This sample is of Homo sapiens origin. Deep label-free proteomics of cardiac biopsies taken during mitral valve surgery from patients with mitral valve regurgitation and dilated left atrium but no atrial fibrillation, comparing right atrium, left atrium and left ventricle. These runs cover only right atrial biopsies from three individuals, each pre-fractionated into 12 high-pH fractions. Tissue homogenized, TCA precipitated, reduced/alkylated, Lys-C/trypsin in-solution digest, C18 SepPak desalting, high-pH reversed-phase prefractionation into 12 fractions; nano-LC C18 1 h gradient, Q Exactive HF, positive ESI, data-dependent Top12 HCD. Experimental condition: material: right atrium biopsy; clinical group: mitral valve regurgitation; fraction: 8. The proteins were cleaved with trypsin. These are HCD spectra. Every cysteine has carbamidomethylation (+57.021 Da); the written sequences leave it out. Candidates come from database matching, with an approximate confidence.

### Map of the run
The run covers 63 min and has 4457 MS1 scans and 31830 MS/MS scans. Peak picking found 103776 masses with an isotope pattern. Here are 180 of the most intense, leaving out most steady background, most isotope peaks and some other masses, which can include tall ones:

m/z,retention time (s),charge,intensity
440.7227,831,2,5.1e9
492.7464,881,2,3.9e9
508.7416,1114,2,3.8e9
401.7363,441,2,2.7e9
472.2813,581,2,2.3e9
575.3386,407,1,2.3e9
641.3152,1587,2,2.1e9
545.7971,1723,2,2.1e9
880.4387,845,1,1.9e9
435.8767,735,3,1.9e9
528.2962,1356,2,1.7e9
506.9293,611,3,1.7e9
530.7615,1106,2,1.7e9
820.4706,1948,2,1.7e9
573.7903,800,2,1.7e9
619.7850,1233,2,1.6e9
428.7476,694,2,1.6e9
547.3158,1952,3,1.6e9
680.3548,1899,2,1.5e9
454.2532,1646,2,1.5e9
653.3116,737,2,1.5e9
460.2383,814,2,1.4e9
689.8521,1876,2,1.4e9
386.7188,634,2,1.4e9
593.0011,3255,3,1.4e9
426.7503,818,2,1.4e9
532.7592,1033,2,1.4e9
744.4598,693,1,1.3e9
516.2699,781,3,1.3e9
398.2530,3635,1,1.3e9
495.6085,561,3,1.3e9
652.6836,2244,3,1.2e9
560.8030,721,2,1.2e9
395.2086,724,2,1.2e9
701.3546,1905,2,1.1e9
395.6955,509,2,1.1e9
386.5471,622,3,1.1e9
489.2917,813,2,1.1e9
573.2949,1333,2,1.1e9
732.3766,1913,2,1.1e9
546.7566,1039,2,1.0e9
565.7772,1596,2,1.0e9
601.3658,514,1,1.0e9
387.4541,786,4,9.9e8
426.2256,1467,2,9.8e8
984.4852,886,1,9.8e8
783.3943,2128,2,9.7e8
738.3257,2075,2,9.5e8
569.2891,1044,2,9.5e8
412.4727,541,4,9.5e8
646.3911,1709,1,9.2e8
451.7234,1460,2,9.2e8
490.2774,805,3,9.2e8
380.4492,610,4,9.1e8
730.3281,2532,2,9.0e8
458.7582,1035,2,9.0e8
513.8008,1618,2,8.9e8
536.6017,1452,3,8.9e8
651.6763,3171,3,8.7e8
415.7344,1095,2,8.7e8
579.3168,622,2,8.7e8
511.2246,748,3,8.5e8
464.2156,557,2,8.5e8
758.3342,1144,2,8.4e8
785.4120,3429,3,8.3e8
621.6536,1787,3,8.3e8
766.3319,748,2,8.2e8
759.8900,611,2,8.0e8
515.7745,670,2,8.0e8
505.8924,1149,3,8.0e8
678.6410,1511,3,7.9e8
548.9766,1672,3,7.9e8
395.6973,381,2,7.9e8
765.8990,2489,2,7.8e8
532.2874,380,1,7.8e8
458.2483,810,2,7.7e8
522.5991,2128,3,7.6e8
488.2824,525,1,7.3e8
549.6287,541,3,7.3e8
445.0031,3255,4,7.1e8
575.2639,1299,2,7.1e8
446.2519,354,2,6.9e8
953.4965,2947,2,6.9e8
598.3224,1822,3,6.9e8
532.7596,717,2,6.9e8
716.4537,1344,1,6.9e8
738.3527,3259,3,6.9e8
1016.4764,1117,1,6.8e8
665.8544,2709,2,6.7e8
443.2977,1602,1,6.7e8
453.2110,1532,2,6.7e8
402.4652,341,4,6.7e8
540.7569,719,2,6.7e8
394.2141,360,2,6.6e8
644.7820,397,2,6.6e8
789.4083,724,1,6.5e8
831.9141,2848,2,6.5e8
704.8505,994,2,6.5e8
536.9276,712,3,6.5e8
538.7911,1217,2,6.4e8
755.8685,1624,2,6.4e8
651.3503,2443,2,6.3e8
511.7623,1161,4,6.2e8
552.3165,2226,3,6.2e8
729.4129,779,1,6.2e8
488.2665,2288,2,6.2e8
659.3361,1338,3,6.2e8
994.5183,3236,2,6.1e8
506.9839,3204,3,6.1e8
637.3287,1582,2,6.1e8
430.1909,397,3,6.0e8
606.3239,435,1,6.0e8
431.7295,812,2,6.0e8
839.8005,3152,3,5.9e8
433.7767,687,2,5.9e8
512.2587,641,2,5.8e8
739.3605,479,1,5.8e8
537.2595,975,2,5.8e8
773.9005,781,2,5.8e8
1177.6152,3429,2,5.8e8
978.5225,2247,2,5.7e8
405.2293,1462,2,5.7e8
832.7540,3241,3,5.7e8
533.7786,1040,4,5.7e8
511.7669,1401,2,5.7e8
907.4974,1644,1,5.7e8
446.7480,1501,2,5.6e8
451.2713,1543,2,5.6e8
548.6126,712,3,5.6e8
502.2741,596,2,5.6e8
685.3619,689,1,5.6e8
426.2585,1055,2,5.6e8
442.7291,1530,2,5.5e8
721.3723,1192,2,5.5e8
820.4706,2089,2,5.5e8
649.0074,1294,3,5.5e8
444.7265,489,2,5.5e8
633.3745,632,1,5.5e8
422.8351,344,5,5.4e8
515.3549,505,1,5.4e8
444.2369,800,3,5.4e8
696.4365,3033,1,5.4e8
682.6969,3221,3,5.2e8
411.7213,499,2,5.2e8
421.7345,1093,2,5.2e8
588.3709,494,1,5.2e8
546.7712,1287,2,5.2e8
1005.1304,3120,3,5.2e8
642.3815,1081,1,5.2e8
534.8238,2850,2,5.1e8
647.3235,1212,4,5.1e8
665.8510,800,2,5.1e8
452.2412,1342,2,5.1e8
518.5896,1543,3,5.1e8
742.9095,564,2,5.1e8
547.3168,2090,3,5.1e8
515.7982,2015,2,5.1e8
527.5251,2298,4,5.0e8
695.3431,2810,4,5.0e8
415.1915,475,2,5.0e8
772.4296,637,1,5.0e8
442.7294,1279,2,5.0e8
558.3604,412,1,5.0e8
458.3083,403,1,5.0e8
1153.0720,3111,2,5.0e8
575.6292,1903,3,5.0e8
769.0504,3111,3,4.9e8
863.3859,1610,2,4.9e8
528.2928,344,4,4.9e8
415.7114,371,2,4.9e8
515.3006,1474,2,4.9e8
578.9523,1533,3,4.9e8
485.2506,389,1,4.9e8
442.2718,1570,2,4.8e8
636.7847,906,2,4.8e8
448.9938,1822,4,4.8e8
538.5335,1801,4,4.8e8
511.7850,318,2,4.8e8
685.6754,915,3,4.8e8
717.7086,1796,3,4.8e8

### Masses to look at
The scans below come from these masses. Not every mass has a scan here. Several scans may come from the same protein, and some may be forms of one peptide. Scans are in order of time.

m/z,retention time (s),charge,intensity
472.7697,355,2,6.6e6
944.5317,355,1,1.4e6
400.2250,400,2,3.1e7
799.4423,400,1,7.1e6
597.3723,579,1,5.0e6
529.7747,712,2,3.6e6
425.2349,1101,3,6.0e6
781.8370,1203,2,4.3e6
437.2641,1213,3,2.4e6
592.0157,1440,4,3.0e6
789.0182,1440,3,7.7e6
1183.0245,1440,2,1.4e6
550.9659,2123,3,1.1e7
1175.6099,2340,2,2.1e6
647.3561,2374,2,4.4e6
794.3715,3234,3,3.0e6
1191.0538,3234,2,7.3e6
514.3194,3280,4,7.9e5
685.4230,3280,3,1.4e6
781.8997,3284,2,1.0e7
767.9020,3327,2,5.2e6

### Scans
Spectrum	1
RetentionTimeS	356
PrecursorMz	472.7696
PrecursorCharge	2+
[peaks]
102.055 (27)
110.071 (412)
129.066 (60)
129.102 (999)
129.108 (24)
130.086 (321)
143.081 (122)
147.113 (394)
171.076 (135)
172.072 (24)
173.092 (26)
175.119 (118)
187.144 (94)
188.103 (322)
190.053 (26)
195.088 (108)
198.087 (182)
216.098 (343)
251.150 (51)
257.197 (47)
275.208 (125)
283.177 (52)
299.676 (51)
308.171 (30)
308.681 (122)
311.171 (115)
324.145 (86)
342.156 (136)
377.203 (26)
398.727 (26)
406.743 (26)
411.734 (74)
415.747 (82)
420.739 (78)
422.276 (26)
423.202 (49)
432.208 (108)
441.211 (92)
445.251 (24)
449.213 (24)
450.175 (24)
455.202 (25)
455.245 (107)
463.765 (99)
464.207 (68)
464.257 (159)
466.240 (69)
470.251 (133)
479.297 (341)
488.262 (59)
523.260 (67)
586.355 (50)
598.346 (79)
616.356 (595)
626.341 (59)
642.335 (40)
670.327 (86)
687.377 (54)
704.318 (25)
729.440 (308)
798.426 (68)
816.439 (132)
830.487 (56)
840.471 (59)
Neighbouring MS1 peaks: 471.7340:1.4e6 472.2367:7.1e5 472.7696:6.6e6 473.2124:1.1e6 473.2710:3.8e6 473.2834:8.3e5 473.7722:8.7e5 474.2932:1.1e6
Best hit: NTIHGFKK [0.99]
From: Heat shock 70 kDa protein 4L (HSPA4L, O95757)
Ion assignments: 147.11 y1, 275.21 y2, 422.28 y3, 479.30 y4, 616.36 y5, 308.68 y5^2, 729.44 y6, 830.49 y7, 415.75 y7^2, 216.10 b2, 466.24 b4, 523.26 b5, 670.33 b6, 798.43 b7, 129.10 y1-18, 130.09 y1-17, 257.20 y2-18, 406.74 y7-18^2, 198.09 b2-18, 311.17 b3-18, 449.21 b4-17, 188.10 a2, 642.34 a6, 463.77 precursor-18^2, 464.26 precursor-17^2, 195.09 int(HG), 251.15 int(IH), 308.17 int(IHG), 342.16 int(HGF), 470.25 int(HGFK), 110.07 immonium H

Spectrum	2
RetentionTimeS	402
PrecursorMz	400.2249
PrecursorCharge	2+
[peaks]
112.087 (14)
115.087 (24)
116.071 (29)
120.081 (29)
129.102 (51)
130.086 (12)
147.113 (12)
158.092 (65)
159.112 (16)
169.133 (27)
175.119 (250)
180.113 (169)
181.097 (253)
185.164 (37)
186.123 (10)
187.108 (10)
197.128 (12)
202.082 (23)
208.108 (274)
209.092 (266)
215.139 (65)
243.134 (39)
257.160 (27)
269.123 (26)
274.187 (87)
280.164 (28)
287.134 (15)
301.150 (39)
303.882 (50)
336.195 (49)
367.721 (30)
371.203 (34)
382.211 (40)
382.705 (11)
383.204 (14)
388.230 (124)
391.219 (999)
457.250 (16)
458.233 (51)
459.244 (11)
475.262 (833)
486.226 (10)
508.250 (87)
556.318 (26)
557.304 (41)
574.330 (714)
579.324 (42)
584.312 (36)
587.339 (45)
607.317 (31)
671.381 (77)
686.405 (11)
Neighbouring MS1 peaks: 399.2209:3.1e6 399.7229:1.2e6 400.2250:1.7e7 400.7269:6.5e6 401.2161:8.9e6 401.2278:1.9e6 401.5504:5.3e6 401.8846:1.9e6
Best hit: QPVSNVR [0.99]
From: Small muscular protein (SMPX, Q9UHP9)
Ion assignments: 175.12 y1, 274.19 y2, 388.23 y3, 475.26 y4, 574.33 y5, 671.38 y6, 336.20 y6^2, 158.09 y1-17, 257.16 y2-17, 371.20 y3-17, 457.25 y4-18, 458.23 y4-17, 556.32 y5-18, 557.30 y5-17, 208.11 b2-18, 209.09 b2-17, 508.25 b5-18, 607.32 b6-18, 391.22 precursor-18^2, 159.11 int(VS-28), 169.13 int(PV-28), 187.11 int(VS), 197.13 int(PV), 202.08 int(SN), 301.15 int(VSN), 112.09 immonium R-17

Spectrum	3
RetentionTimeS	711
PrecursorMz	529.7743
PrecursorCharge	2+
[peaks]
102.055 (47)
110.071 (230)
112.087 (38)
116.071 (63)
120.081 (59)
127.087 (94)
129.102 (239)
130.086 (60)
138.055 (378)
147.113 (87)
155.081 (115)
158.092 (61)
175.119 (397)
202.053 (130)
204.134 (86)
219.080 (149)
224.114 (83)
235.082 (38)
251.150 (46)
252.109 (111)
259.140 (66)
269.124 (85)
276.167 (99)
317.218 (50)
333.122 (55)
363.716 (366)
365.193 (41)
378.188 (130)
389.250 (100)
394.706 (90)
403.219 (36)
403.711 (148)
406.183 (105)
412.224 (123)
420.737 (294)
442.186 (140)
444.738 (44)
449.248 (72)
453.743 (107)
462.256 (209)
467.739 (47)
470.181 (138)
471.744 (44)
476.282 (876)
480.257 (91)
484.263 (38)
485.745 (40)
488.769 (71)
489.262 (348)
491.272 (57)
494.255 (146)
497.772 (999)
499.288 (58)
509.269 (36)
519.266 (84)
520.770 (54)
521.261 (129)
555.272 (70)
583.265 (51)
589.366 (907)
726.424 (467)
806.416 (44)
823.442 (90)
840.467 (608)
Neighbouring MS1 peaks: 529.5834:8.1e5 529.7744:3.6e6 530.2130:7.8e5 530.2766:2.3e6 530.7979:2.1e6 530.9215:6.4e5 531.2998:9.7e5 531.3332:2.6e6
Best hit: AM[Oxidation]NHLSLTR [0.99]
From: Sodium channel protein type 5 subunit alpha (SCN5A, Q14524)
Ion assignments: 175.12 y1, 276.17 y2, 389.25 y3, 476.28 y4, 589.37 y5, 726.42 y6, 363.72 y6^2, 840.47 y7, 420.74 y7^2, 494.26 y8^2, 219.08 b2, 333.12 b3, 470.18 b4, 583.27 b5, 158.09 y1-17, 259.14 y2-17, 823.44 y7-17, 412.22 y7-17^2, 462.26 y8-64^2, 485.75 y8-17^2, 155.08 b2-64, 269.12 b3-64, 406.18 b4-64, 519.27 b5-64, 442.19 a4, 555.27 a5, 497.77 precursor-64^2, 520.77 precursor-18^2, 521.26 precursor-17^2, 224.11 int(NH-28), 251.15 int(HL), 252.11 int(NH), 365.19 int(NHL), 110.07 immonium H, 112.09 immonium R-17

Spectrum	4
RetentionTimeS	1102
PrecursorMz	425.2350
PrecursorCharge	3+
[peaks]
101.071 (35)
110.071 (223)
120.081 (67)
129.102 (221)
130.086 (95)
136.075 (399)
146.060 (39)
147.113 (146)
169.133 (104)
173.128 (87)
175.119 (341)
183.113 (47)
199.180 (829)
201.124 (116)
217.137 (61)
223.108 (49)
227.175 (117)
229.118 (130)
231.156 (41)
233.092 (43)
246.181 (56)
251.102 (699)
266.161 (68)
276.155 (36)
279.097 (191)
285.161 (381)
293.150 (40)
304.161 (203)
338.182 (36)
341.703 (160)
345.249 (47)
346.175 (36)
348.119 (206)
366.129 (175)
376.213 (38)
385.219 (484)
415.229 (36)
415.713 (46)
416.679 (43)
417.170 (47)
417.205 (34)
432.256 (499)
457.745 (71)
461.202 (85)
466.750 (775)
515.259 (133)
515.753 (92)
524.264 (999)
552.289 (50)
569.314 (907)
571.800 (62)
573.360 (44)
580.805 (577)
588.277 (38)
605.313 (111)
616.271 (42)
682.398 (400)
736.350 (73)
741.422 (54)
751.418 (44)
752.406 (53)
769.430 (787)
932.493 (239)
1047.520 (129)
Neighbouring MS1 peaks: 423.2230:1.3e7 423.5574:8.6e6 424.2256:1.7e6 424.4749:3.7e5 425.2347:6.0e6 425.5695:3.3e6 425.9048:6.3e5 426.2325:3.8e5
Best hit: LLDYSLHKER [0.99]
From: Protein canopy homolog 3 (CNPY3, Q9BT09)
Ion assignments: 175.12 y1, 304.16 y2, 432.26 y3, 569.31 y4, 285.16 y4^2, 682.40 y5, 341.70 y5^2, 769.43 y6, 385.22 y6^2, 932.49 y7, 466.75 y7^2, 1047.52 y8, 524.26 y8^2, 580.81 y9^2, 227.18 b2, 415.23 y3-17, 552.29 y4-17, 276.16 y4-18^2, 751.42 y6-18, 752.41 y6-17, 376.21 y6-18^2, 457.75 y7-18^2, 515.26 y8-18^2, 515.75 y8-17^2, 571.80 y9-18^2, 199.18 a2, 173.13 int(SL-28), 183.11 int(SL-18), 201.12 int(SL), 223.11 int(YS-28), 229.12 int(LD), 233.09 int(YS-18), 251.10 int(YS), 266.16 int(HK), 279.10 int(DY), 338.18 int(SLH), 348.12 int(DYS-18), 366.13 int(DYS), 110.07 immonium H, 136.08 immonium Y

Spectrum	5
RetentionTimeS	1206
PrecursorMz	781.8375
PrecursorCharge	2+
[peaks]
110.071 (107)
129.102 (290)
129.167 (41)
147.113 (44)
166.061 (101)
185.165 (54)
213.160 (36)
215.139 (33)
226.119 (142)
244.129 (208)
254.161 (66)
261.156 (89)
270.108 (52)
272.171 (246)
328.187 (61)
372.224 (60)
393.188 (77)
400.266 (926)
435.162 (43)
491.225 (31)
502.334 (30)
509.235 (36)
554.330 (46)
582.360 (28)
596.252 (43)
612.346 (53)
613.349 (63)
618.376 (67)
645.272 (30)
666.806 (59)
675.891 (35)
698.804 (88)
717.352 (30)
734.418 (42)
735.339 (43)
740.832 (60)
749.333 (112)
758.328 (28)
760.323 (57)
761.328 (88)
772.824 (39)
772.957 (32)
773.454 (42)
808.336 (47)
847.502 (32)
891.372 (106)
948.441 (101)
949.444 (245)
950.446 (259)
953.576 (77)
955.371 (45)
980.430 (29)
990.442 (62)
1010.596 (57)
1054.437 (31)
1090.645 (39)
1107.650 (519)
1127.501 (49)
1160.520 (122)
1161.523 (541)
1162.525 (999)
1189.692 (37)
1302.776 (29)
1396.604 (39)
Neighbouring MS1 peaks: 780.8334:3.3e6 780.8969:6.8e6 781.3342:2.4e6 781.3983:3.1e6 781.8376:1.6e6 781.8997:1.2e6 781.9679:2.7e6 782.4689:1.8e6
Best hit: EIEHVM[Oxidation]YHDW[Dioxidation]R [0.40]; or other [0.60]
From: Small ribosomal subunit protein mS34 (MRPS34, P82930), if the peptide is right
Ion assignments: 393.19 y2, 645.27 y4, 808.34 y5, 955.37 y6, 1054.44 y7, 596.25 y8^2, 509.24 b4, 891.37 y6-64, 990.44 y7-64, 1127.50 y8-64, 491.23 b4-18, 215.14 a2, 772.82 precursor-18^2, 110.07 immonium H

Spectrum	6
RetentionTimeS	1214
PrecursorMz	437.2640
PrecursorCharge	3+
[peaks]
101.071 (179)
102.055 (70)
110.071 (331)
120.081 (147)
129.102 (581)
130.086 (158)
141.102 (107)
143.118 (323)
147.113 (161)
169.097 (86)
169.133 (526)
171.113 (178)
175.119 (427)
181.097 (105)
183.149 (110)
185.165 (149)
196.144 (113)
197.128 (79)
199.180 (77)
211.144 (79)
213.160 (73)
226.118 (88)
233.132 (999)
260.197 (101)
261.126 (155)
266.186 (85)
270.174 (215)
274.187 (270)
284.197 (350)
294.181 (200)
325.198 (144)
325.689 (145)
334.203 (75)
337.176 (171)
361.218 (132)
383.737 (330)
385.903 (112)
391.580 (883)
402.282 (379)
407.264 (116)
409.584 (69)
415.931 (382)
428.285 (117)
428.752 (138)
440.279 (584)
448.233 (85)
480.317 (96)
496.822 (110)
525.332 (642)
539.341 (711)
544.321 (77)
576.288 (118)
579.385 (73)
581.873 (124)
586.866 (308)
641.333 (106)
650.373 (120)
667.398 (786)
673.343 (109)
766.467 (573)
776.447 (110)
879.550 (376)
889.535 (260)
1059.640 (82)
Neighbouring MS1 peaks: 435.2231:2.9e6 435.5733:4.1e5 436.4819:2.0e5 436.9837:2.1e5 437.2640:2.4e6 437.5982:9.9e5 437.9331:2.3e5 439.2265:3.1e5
Best hit: M[Oxidation]LGILVQHKVR [0.99]
From: D-glutamate cyclase, mitochondrial (DGLUCY, Q7Z3D6)
Ion assignments: 175.12 y1, 274.19 y2, 402.28 y3, 539.34 y4, 270.17 y4^2, 667.40 y5, 334.20 y5^2, 766.47 y6, 383.74 y6^2, 879.55 y7, 440.28 y7^2, 496.82 y8^2, 525.33 y9^2, 581.87 y10^2, 261.13 b2, 544.32 b5, 650.37 y5-17, 325.69 y5-17^2, 197.13 b2-64, 480.32 b5-64, 579.39 b6-64, 233.13 a2, 415.93 precursor-64^3, 143.12 int(LG-28), 171.11 int(LG), 185.17 int(LV-28), 213.16 int(LV), 284.20 int(LGI), 101.07 immonium Q, 110.07 immonium H

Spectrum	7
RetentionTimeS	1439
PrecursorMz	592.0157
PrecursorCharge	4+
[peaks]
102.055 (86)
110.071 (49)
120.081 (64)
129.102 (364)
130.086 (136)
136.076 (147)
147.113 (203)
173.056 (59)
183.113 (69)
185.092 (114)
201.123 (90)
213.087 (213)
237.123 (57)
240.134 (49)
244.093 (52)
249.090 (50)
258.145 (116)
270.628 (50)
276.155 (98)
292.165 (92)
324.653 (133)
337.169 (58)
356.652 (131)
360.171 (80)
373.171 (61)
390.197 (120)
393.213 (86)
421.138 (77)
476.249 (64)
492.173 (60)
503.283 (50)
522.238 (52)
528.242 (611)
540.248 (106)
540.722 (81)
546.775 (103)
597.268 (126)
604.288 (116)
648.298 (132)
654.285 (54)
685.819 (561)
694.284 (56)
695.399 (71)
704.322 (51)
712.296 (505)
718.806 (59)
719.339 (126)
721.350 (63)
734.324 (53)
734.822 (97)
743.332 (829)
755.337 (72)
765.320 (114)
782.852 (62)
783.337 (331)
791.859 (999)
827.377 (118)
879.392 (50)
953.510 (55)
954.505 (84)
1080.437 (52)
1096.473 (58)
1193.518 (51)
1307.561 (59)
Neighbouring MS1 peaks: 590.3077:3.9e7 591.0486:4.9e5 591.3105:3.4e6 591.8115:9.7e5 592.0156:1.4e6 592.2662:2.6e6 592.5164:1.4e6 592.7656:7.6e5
Best hit: KYTM[Oxidation]GDAPDYDRSQW[Dioxidation]LNEK [0.90]
From: Glutathione S-transferase Mu 2 (GSTM2, P28161) (or a close relative)
Ion assignments: 147.11 y1, 276.16 y2, 390.20 y3, 503.28 y4, 721.35 y5, 546.78 y8^2, 604.29 y9^2, 685.82 y10^2, 743.33 y11^2, 791.86 y12^2, 528.24 y12^3, 827.38 y13^2, 292.17 b2, 393.21 b3, 540.25 b4, 270.63 b4^2, 597.27 b5, 712.30 b6, 356.65 b6^2, 783.34 b7, 129.10 y1-18, 130.09 y1-17, 258.15 y2-18, 373.17 y3-17, 704.32 y5-17, 734.32 y11-18^2, 734.82 y11-17^2, 782.85 y12-18^2, 476.25 b4-64, 522.24 b4-18, 648.30 b6-64, 694.28 b6-18, 719.34 b7-64, 765.32 b7-18, 755.34 a7, 173.06 int(GD), 185.09 int(PD-28), 213.09 int(PD), 244.09 int(NE), 249.09 int(TM[Oxidation]), 421.14 int(TM[Oxidation]GD), 102.06 immonium E, 136.08 immonium Y

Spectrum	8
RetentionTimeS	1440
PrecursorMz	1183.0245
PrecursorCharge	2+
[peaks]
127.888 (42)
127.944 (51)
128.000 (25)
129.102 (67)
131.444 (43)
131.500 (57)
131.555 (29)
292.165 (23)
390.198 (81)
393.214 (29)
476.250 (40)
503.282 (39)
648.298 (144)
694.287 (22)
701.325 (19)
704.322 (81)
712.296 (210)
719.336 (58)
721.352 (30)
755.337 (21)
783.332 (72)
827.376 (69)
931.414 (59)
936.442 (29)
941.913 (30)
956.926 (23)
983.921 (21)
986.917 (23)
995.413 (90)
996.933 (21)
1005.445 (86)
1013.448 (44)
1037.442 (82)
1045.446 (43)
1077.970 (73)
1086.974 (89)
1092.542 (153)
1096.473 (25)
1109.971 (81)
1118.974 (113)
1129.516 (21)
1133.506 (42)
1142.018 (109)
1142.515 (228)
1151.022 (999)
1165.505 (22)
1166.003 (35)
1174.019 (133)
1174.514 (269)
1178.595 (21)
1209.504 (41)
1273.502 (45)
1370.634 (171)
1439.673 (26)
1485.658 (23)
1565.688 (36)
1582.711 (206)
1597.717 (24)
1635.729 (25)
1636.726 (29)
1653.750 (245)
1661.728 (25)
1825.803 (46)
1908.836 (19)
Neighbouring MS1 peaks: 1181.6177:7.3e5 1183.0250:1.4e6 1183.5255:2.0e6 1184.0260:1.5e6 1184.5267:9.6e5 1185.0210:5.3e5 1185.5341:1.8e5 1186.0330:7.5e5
Same neutral mass as scan 7, at another charge and at about the same time. Recurring here: scan 7's b2, b3, b6, b7, y3, y4, y5 and y13^2.
Best hit: KYTM[Oxidation]GDAPDYDRSQW[Dioxidation]LNEK [0.90]
From: Glutathione S-transferase Mu 2 (GSTM2, P28161) (or a close relative)
Ion assignments: 390.20 y3, 503.28 y4, 721.35 y5, 936.44 y7, 1092.54 y8, 1370.63 y10, 1485.66 y11, 1582.71 y12, 1653.75 y13, 827.38 y13^2, 1825.80 y15, 986.92 y16^2, 1037.44 y17^2, 1118.97 y18^2, 292.17 b2, 393.21 b3, 712.30 b6, 783.33 b7, 995.41 b9, 1273.50 b11, 1045.45 b17^2, 1109.97 b18^2, 129.10 y1-18, 704.32 y5-17, 1565.69 y12-17, 1635.73 y13-18, 1636.73 y13-17, 1908.84 y16-64, 1005.45 y17-64^2, 1086.97 y18-64^2, 476.25 b4-64, 648.30 b6-64, 694.29 b6-18, 719.34 b7-64, 931.41 b9-64, 1209.50 b11-64, 755.34 a7, 1151.02 precursor-64^2, 1174.02 precursor-18^2, 1174.51 precursor-17^2

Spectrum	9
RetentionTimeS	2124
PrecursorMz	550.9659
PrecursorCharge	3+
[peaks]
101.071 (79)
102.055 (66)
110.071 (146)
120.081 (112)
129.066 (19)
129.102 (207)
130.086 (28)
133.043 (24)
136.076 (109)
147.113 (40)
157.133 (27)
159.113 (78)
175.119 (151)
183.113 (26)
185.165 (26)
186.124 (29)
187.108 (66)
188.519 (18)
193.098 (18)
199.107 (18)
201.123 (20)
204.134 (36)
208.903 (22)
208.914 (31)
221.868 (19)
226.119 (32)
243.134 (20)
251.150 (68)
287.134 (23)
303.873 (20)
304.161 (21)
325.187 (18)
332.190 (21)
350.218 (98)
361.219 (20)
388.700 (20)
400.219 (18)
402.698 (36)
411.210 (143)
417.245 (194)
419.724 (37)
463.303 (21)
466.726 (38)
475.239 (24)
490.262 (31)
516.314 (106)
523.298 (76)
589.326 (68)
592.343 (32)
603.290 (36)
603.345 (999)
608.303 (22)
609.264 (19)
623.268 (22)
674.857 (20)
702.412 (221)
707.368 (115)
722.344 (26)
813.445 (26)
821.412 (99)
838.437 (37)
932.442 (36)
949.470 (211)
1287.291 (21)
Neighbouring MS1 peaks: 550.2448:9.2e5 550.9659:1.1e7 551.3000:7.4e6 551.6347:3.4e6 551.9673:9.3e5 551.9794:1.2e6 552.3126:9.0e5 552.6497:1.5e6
Best hit: VLHLEDNQVSVIER [0.99]
From: Slit homolog 3 protein (SLIT3, O75094)
Ion assignments: 175.12 y1, 304.16 y2, 417.25 y3, 516.31 y4, 603.35 y5, 702.41 y6, 350.22 b3, 463.30 b4, 592.34 b5, 707.37 b6, 821.41 b7, 411.21 b7^2, 949.47 b8, 475.24 b8^2, 287.13 y2-17, 400.22 y3-17, 813.45 y7-17, 402.70 b7-17^2, 932.44 b8-17, 466.73 b8-17^2, 185.17 a2, 159.11 int(VS-28), 187.11 int(VS), 243.13 int(LE), 251.15 int(LH), 101.07 immonium Q, 102.06 immonium E, 110.07 immonium H

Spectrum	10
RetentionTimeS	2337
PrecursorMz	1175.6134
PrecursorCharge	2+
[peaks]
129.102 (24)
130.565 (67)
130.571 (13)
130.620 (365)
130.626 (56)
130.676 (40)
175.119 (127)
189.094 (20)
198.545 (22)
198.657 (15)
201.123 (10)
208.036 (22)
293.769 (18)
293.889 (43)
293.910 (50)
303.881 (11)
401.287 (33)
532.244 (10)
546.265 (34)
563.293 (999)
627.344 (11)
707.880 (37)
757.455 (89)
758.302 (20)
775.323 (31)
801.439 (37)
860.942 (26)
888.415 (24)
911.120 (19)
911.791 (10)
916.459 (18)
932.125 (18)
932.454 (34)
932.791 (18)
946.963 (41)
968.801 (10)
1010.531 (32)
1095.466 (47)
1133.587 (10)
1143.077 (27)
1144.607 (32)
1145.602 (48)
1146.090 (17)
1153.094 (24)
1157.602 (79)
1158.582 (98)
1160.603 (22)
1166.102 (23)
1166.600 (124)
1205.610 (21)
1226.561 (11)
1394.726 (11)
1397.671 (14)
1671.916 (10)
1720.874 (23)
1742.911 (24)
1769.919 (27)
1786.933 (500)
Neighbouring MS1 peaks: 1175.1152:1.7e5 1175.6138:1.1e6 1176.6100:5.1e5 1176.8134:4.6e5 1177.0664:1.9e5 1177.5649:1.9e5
Best hit: SLETVYLERNPLQKDPQYR selected as M+1 [0.85]; or other [0.15]
From: Protein phosphatase 1 regulatory subunit 7 (PPP1R7, Q15435)
Ion assignments: 175.12 y1, 563.29 y4, 1144.61 y9, 707.88 y11^2, 1010.53 y16^2, 201.12 b2, 1205.61 b10, 1671.92 b14, 1786.93 b15, 546.27 y4-17, 916.46 y7-18, 1769.92 b15-17, 1166.10 precursor-18^2, 1166.60 precursor-17^2, 1145.60 y9 isotope

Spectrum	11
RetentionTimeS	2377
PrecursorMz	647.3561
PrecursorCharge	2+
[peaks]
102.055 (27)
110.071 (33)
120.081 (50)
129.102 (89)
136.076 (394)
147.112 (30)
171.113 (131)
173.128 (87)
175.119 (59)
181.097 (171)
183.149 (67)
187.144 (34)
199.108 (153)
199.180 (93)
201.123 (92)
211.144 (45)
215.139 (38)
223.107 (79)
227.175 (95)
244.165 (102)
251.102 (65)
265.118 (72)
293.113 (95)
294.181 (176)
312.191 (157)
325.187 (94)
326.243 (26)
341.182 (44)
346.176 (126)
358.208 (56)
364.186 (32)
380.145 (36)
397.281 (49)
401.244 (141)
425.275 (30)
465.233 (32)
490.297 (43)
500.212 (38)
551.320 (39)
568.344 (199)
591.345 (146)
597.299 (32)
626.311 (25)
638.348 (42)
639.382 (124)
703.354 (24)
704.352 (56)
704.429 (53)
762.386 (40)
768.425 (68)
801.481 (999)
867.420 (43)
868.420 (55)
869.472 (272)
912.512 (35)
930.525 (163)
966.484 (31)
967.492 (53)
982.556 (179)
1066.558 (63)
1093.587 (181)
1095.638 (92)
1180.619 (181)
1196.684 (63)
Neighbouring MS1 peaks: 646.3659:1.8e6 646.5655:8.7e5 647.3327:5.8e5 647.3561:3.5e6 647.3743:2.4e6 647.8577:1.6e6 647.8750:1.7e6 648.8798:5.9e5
Best hit: ISYEPITTTLR [0.99]
From: Sodium channel protein type 5 subunit alpha (SCN5A, Q14524)
Ion assignments: 175.12 y1, 490.30 y4, 591.35 y5, 704.43 y6, 801.48 y7, 401.24 y7^2, 930.53 y8, 1093.59 y9, 1180.62 y10, 201.12 b2, 364.19 b3, 912.51 y8-18, 346.18 b3-18, 173.13 a2, 638.35 precursor-18^2, 183.15 int(PI-28), 187.14 int(IT-28), 211.14 int(PI), 215.14 int(IT), 223.11 int(SY-28), 251.10 int(SY), 265.12 int(YE-28), 293.11 int(YE), 294.18 int(PIT-18), 312.19 int(PIT), 380.15 int(SYE), 102.06 immonium E, 136.08 immonium Y

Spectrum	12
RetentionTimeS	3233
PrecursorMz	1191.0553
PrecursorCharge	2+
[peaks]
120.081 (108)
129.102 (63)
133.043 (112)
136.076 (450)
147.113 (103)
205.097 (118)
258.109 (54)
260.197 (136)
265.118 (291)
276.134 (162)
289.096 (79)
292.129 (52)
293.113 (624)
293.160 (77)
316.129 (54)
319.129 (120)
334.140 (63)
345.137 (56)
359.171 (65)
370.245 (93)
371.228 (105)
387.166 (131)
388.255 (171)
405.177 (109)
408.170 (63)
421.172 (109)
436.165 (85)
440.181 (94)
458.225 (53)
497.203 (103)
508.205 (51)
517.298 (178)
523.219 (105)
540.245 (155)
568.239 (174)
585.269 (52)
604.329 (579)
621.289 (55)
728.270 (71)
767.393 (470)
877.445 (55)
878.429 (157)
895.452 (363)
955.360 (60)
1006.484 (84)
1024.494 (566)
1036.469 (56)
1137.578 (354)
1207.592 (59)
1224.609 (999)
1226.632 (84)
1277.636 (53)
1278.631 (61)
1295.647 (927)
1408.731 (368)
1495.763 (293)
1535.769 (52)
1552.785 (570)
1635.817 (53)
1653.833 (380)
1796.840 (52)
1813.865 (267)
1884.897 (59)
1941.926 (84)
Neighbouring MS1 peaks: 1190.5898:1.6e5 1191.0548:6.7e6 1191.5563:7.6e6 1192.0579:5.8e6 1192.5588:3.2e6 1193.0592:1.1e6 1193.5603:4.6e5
Best hit: YEFGACTGSLASLEQYSEQLK [0.99]
From: D-glutamate cyclase, mitochondrial (DGLUCY, Q7Z3D6)
Ion assignments: 147.11 y1, 260.20 y2, 388.26 y3, 517.30 y4, 604.33 y5, 767.39 y6, 895.45 y7, 1024.49 y8, 1137.58 y9, 1224.61 y10, 1295.65 y11, 1408.73 y12, 1495.76 y13, 1552.79 y14, 1653.83 y15, 1813.87 y16, 1884.90 y17, 1941.93 y18, 293.11 b2, 440.18 b3, 497.20 b4, 568.24 b5, 728.27 b6, 129.10 y1-18, 370.25 y3-18, 371.23 y3-17, 877.45 y7-18, 878.43 y7-17, 1006.48 y8-18, 1207.59 y10-17, 1277.64 y11-18, 1278.63 y11-17, 1535.77 y14-17, 1635.82 y15-18, 1796.84 y16-17, 955.36 b9-18, 265.12 a2, 540.25 a5, 205.10 int(FG), 258.11 int(EQ), 276.13 int(FGA), 289.10 int(GAC), 292.13 int(QY), 316.13 int(EFG-18), 334.14 int(EFG), 405.18 int(EFGA), 421.17 int(EQY), 436.17 int(FGAC), 458.23 int(SLEQ), 508.21 int(EQYS), 120.08 immonium F, 133.04 immonium C(cam), 136.08 immonium Y

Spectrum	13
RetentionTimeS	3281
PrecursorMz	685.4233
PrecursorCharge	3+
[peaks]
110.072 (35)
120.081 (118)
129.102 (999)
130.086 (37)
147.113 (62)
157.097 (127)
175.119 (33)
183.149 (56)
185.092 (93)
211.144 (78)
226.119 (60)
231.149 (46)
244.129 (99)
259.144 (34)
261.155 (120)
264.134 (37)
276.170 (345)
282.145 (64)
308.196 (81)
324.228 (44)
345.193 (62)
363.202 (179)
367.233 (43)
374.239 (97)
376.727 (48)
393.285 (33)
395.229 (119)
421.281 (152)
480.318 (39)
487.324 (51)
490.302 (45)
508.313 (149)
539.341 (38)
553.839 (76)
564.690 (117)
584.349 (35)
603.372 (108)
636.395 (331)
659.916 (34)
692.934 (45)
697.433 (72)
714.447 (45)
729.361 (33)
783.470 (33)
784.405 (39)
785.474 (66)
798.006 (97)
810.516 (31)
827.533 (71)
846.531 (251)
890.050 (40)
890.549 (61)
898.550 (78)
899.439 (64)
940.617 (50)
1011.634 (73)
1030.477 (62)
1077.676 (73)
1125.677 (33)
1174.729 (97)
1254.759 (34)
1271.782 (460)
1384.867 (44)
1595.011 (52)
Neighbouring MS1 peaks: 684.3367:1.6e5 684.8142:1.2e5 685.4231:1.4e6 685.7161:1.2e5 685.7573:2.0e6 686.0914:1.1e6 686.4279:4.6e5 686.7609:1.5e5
Best hit: FKSPPILPPHLLQVILNK [0.99]
From: 5'-AMP-activated protein kinase subunit beta-2 (PRKAB2, O43741)
Ion assignments: 147.11 y1, 261.16 y2, 374.24 y3, 487.32 y4, 714.45 y6, 827.53 y7, 940.62 y8, 1077.68 y9, 539.34 y9^2, 1174.73 y10, 1271.78 y11, 636.40 y11^2, 1384.87 y12, 692.93 y12^2, 1595.01 y14, 798.01 y14^2, 846.53 y15^2, 564.69 y15^3, 890.05 y16^2, 276.17 b2, 363.20 b3, 783.47 b7, 129.10 y1-18, 130.09 y1-17, 244.13 y2-17, 1254.76 y11-17, 259.14 b2-17, 345.19 b3-18, 157.10 int(SP-28), 183.15 int(PI-28), 185.09 int(SP), 211.14 int(PI), 264.13 int(SPP-18), 282.15 int(SPP), 308.20 int(PPI), 324.23 int(PIL), 395.23 int(SPPI), 421.28 int(PPIL), 110.07 immonium H, 120.08 immonium F, 890.55 y16^2 isotope

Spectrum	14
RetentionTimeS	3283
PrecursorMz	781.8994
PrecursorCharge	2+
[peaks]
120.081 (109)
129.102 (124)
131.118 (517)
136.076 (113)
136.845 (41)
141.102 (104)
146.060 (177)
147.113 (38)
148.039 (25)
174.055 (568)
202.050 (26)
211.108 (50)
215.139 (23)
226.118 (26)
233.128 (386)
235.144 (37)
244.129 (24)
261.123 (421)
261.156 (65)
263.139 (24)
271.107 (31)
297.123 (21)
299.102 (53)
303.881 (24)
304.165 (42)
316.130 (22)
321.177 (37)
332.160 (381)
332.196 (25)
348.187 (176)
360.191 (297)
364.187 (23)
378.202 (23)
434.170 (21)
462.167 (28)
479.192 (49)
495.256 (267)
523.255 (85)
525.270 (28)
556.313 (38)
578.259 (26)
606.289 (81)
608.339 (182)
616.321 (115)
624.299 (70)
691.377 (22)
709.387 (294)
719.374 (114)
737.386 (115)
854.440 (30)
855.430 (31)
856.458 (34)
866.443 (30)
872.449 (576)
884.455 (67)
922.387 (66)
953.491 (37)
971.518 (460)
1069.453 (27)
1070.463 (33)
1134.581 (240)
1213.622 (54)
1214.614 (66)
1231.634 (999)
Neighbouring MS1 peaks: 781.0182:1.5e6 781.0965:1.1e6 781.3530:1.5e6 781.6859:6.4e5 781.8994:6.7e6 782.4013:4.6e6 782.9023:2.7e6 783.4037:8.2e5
Best hit: IW[Dioxidation]PYVYTLFSNK [0.90]
From: Adenylate kinase 4, mitochondrial (AK4, P27144)
Ion assignments: 147.11 y1, 261.16 y2, 348.19 y3, 495.26 y4, 608.34 y5, 709.39 y6, 872.45 y7, 971.52 y8, 1134.58 y9, 1231.63 y10, 616.32 y10^2, 332.16 b2, 129.10 y1-18, 244.13 y2-17, 691.38 y6-18, 854.44 y7-18, 855.43 y7-17, 1213.62 y10-18, 1214.61 y10-17, 304.17 a2, 215.14 int(TL), 233.13 int(PY-28), 235.14 int(YV-28), 261.12 int(PY), 263.14 int(YV), 316.13 int(W[Dioxidation]P), 360.19 int(PYV), 364.19 int(VYT), 378.20 int(YTL), 479.19 int(W[Dioxidation]PY), 523.26 int(PYVY), 525.27 int(YTLF), 578.26 int(W[Dioxidation]PYV), 624.30 int(PYVYT), 737.39 int(PYVYTL), 120.08 immonium F, 136.08 immonium Y

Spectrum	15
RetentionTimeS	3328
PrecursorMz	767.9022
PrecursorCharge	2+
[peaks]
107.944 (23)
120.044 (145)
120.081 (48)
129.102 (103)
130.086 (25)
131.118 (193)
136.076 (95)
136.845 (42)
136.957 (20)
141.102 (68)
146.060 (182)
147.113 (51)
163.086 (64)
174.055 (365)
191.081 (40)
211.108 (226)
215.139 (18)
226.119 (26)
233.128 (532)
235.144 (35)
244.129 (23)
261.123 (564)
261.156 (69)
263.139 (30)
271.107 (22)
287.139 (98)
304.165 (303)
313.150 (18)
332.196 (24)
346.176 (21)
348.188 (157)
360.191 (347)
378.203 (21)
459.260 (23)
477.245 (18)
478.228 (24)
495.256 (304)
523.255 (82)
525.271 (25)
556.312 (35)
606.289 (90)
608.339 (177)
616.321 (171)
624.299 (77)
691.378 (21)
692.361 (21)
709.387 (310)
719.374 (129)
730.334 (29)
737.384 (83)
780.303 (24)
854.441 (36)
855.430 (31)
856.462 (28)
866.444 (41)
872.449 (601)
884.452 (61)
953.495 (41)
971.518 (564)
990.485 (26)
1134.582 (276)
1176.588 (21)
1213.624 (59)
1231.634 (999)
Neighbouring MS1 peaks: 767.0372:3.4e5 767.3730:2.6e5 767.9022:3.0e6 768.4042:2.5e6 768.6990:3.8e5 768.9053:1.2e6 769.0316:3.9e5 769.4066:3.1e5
Compared with scan 14, this peptide measures about 27.99 Da lighter. Recurring here: that scan's y4, y5, y6, y7, y8, y9, y10 and y10^2. Shifted by that mass: that scan's b2 to 304.17.
Best hit: IW[Trp->Kynurenin]PYVYTLFSNK [0.85]; or other [0.15]
From: Adenylate kinase 4, mitochondrial (AK4, P27144)
Ion assignments: 147.11 y1, 261.16 y2, 348.19 y3, 495.26 y4, 608.34 y5, 709.39 y6, 872.45 y7, 971.52 y8, 1134.58 y9, 1231.63 y10, 616.32 y10^2, 304.17 b2, 129.10 y1-18, 130.09 y1-17, 244.13 y2-17, 477.25 y4-18, 478.23 y4-17, 691.38 y6-18, 692.36 y6-17, 854.44 y7-18, 855.43 y7-17, 1213.62 y10-18, 215.14 int(TL), 233.13 int(PY-28), 235.14 int(YV-28), 261.12 int(PY), 263.14 int(YV), 360.19 int(PYV), 378.20 int(YTL), 523.26 int(PYVY), 525.27 int(YTLF), 624.30 int(PYVYT), 737.38 int(PYVYTL), 120.08 immonium F, 136.08 immonium Y

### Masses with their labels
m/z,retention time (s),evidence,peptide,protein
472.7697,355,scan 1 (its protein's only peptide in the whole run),NTIHGFKK,HSPA4L (rests on one peptide)
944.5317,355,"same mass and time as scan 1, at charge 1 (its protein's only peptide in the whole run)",NTIHGFKK,HSPA4L (rests on one peptide)
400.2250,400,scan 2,QPVSNVR,SMPX
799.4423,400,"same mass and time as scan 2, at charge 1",QPVSNVR,SMPX
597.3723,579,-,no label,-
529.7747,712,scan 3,AM[Oxidation]NHLSLTR,SCN5A
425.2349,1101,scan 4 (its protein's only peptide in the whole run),LLDYSLHKER,CNPY3 (rests on one peptide)
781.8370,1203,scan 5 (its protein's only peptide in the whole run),EIEHVM[Oxidation]YHDW[Dioxidation]R (only a guess),"MRPS34, if the peptide is right (rests on one peptide)"
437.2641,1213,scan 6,M[Oxidation]LGILVQHKVR,DGLUCY
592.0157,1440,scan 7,KYTM[Oxidation]GDAPDYDRSQW[Dioxidation]LNEK,GSTM2 (or a close relative)
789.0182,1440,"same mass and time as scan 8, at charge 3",KYTM[Oxidation]GDAPDYDRSQW[Dioxidation]LNEK,GSTM2 (or a close relative)
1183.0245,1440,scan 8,KYTM[Oxidation]GDAPDYDRSQW[Dioxidation]LNEK,GSTM2 (or a close relative)
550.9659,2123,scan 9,VLHLEDNQVSVIER,SLIT3
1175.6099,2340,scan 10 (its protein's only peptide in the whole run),SLETVYLERNPLQKDPQYR selected as M+1,PPP1R7 (rests on one peptide)
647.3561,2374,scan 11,ISYEPITTTLR,SCN5A
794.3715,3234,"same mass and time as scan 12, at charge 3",YEFGACTGSLASLEQYSEQLK,DGLUCY
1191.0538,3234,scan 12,YEFGACTGSLASLEQYSEQLK,DGLUCY
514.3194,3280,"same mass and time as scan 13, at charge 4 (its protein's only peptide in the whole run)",FKSPPILPPHLLQVILNK,PRKAB2 (rests on one peptide)
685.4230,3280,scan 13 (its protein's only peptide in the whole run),FKSPPILPPHLLQVILNK,PRKAB2 (rests on one peptide)
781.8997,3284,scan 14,IW[Dioxidation]PYVYTLFSNK,AK4
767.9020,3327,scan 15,IW[Trp->Kynurenin]PYVYTLFSNK,AK4

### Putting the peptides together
- Scans 3 and 11: 2 peptides of Sodium channel protein type 5 subunit alpha (SCN5A, Q14524). These scans cover residues 505-513 and 1887-1897 of its 2016 residues.
- Scans 6 and 12: 2 peptides of D-glutamate cyclase, mitochondrial (DGLUCY, Q7Z3D6). These scans cover residues 95-115 and 571-581 of its 616 residues.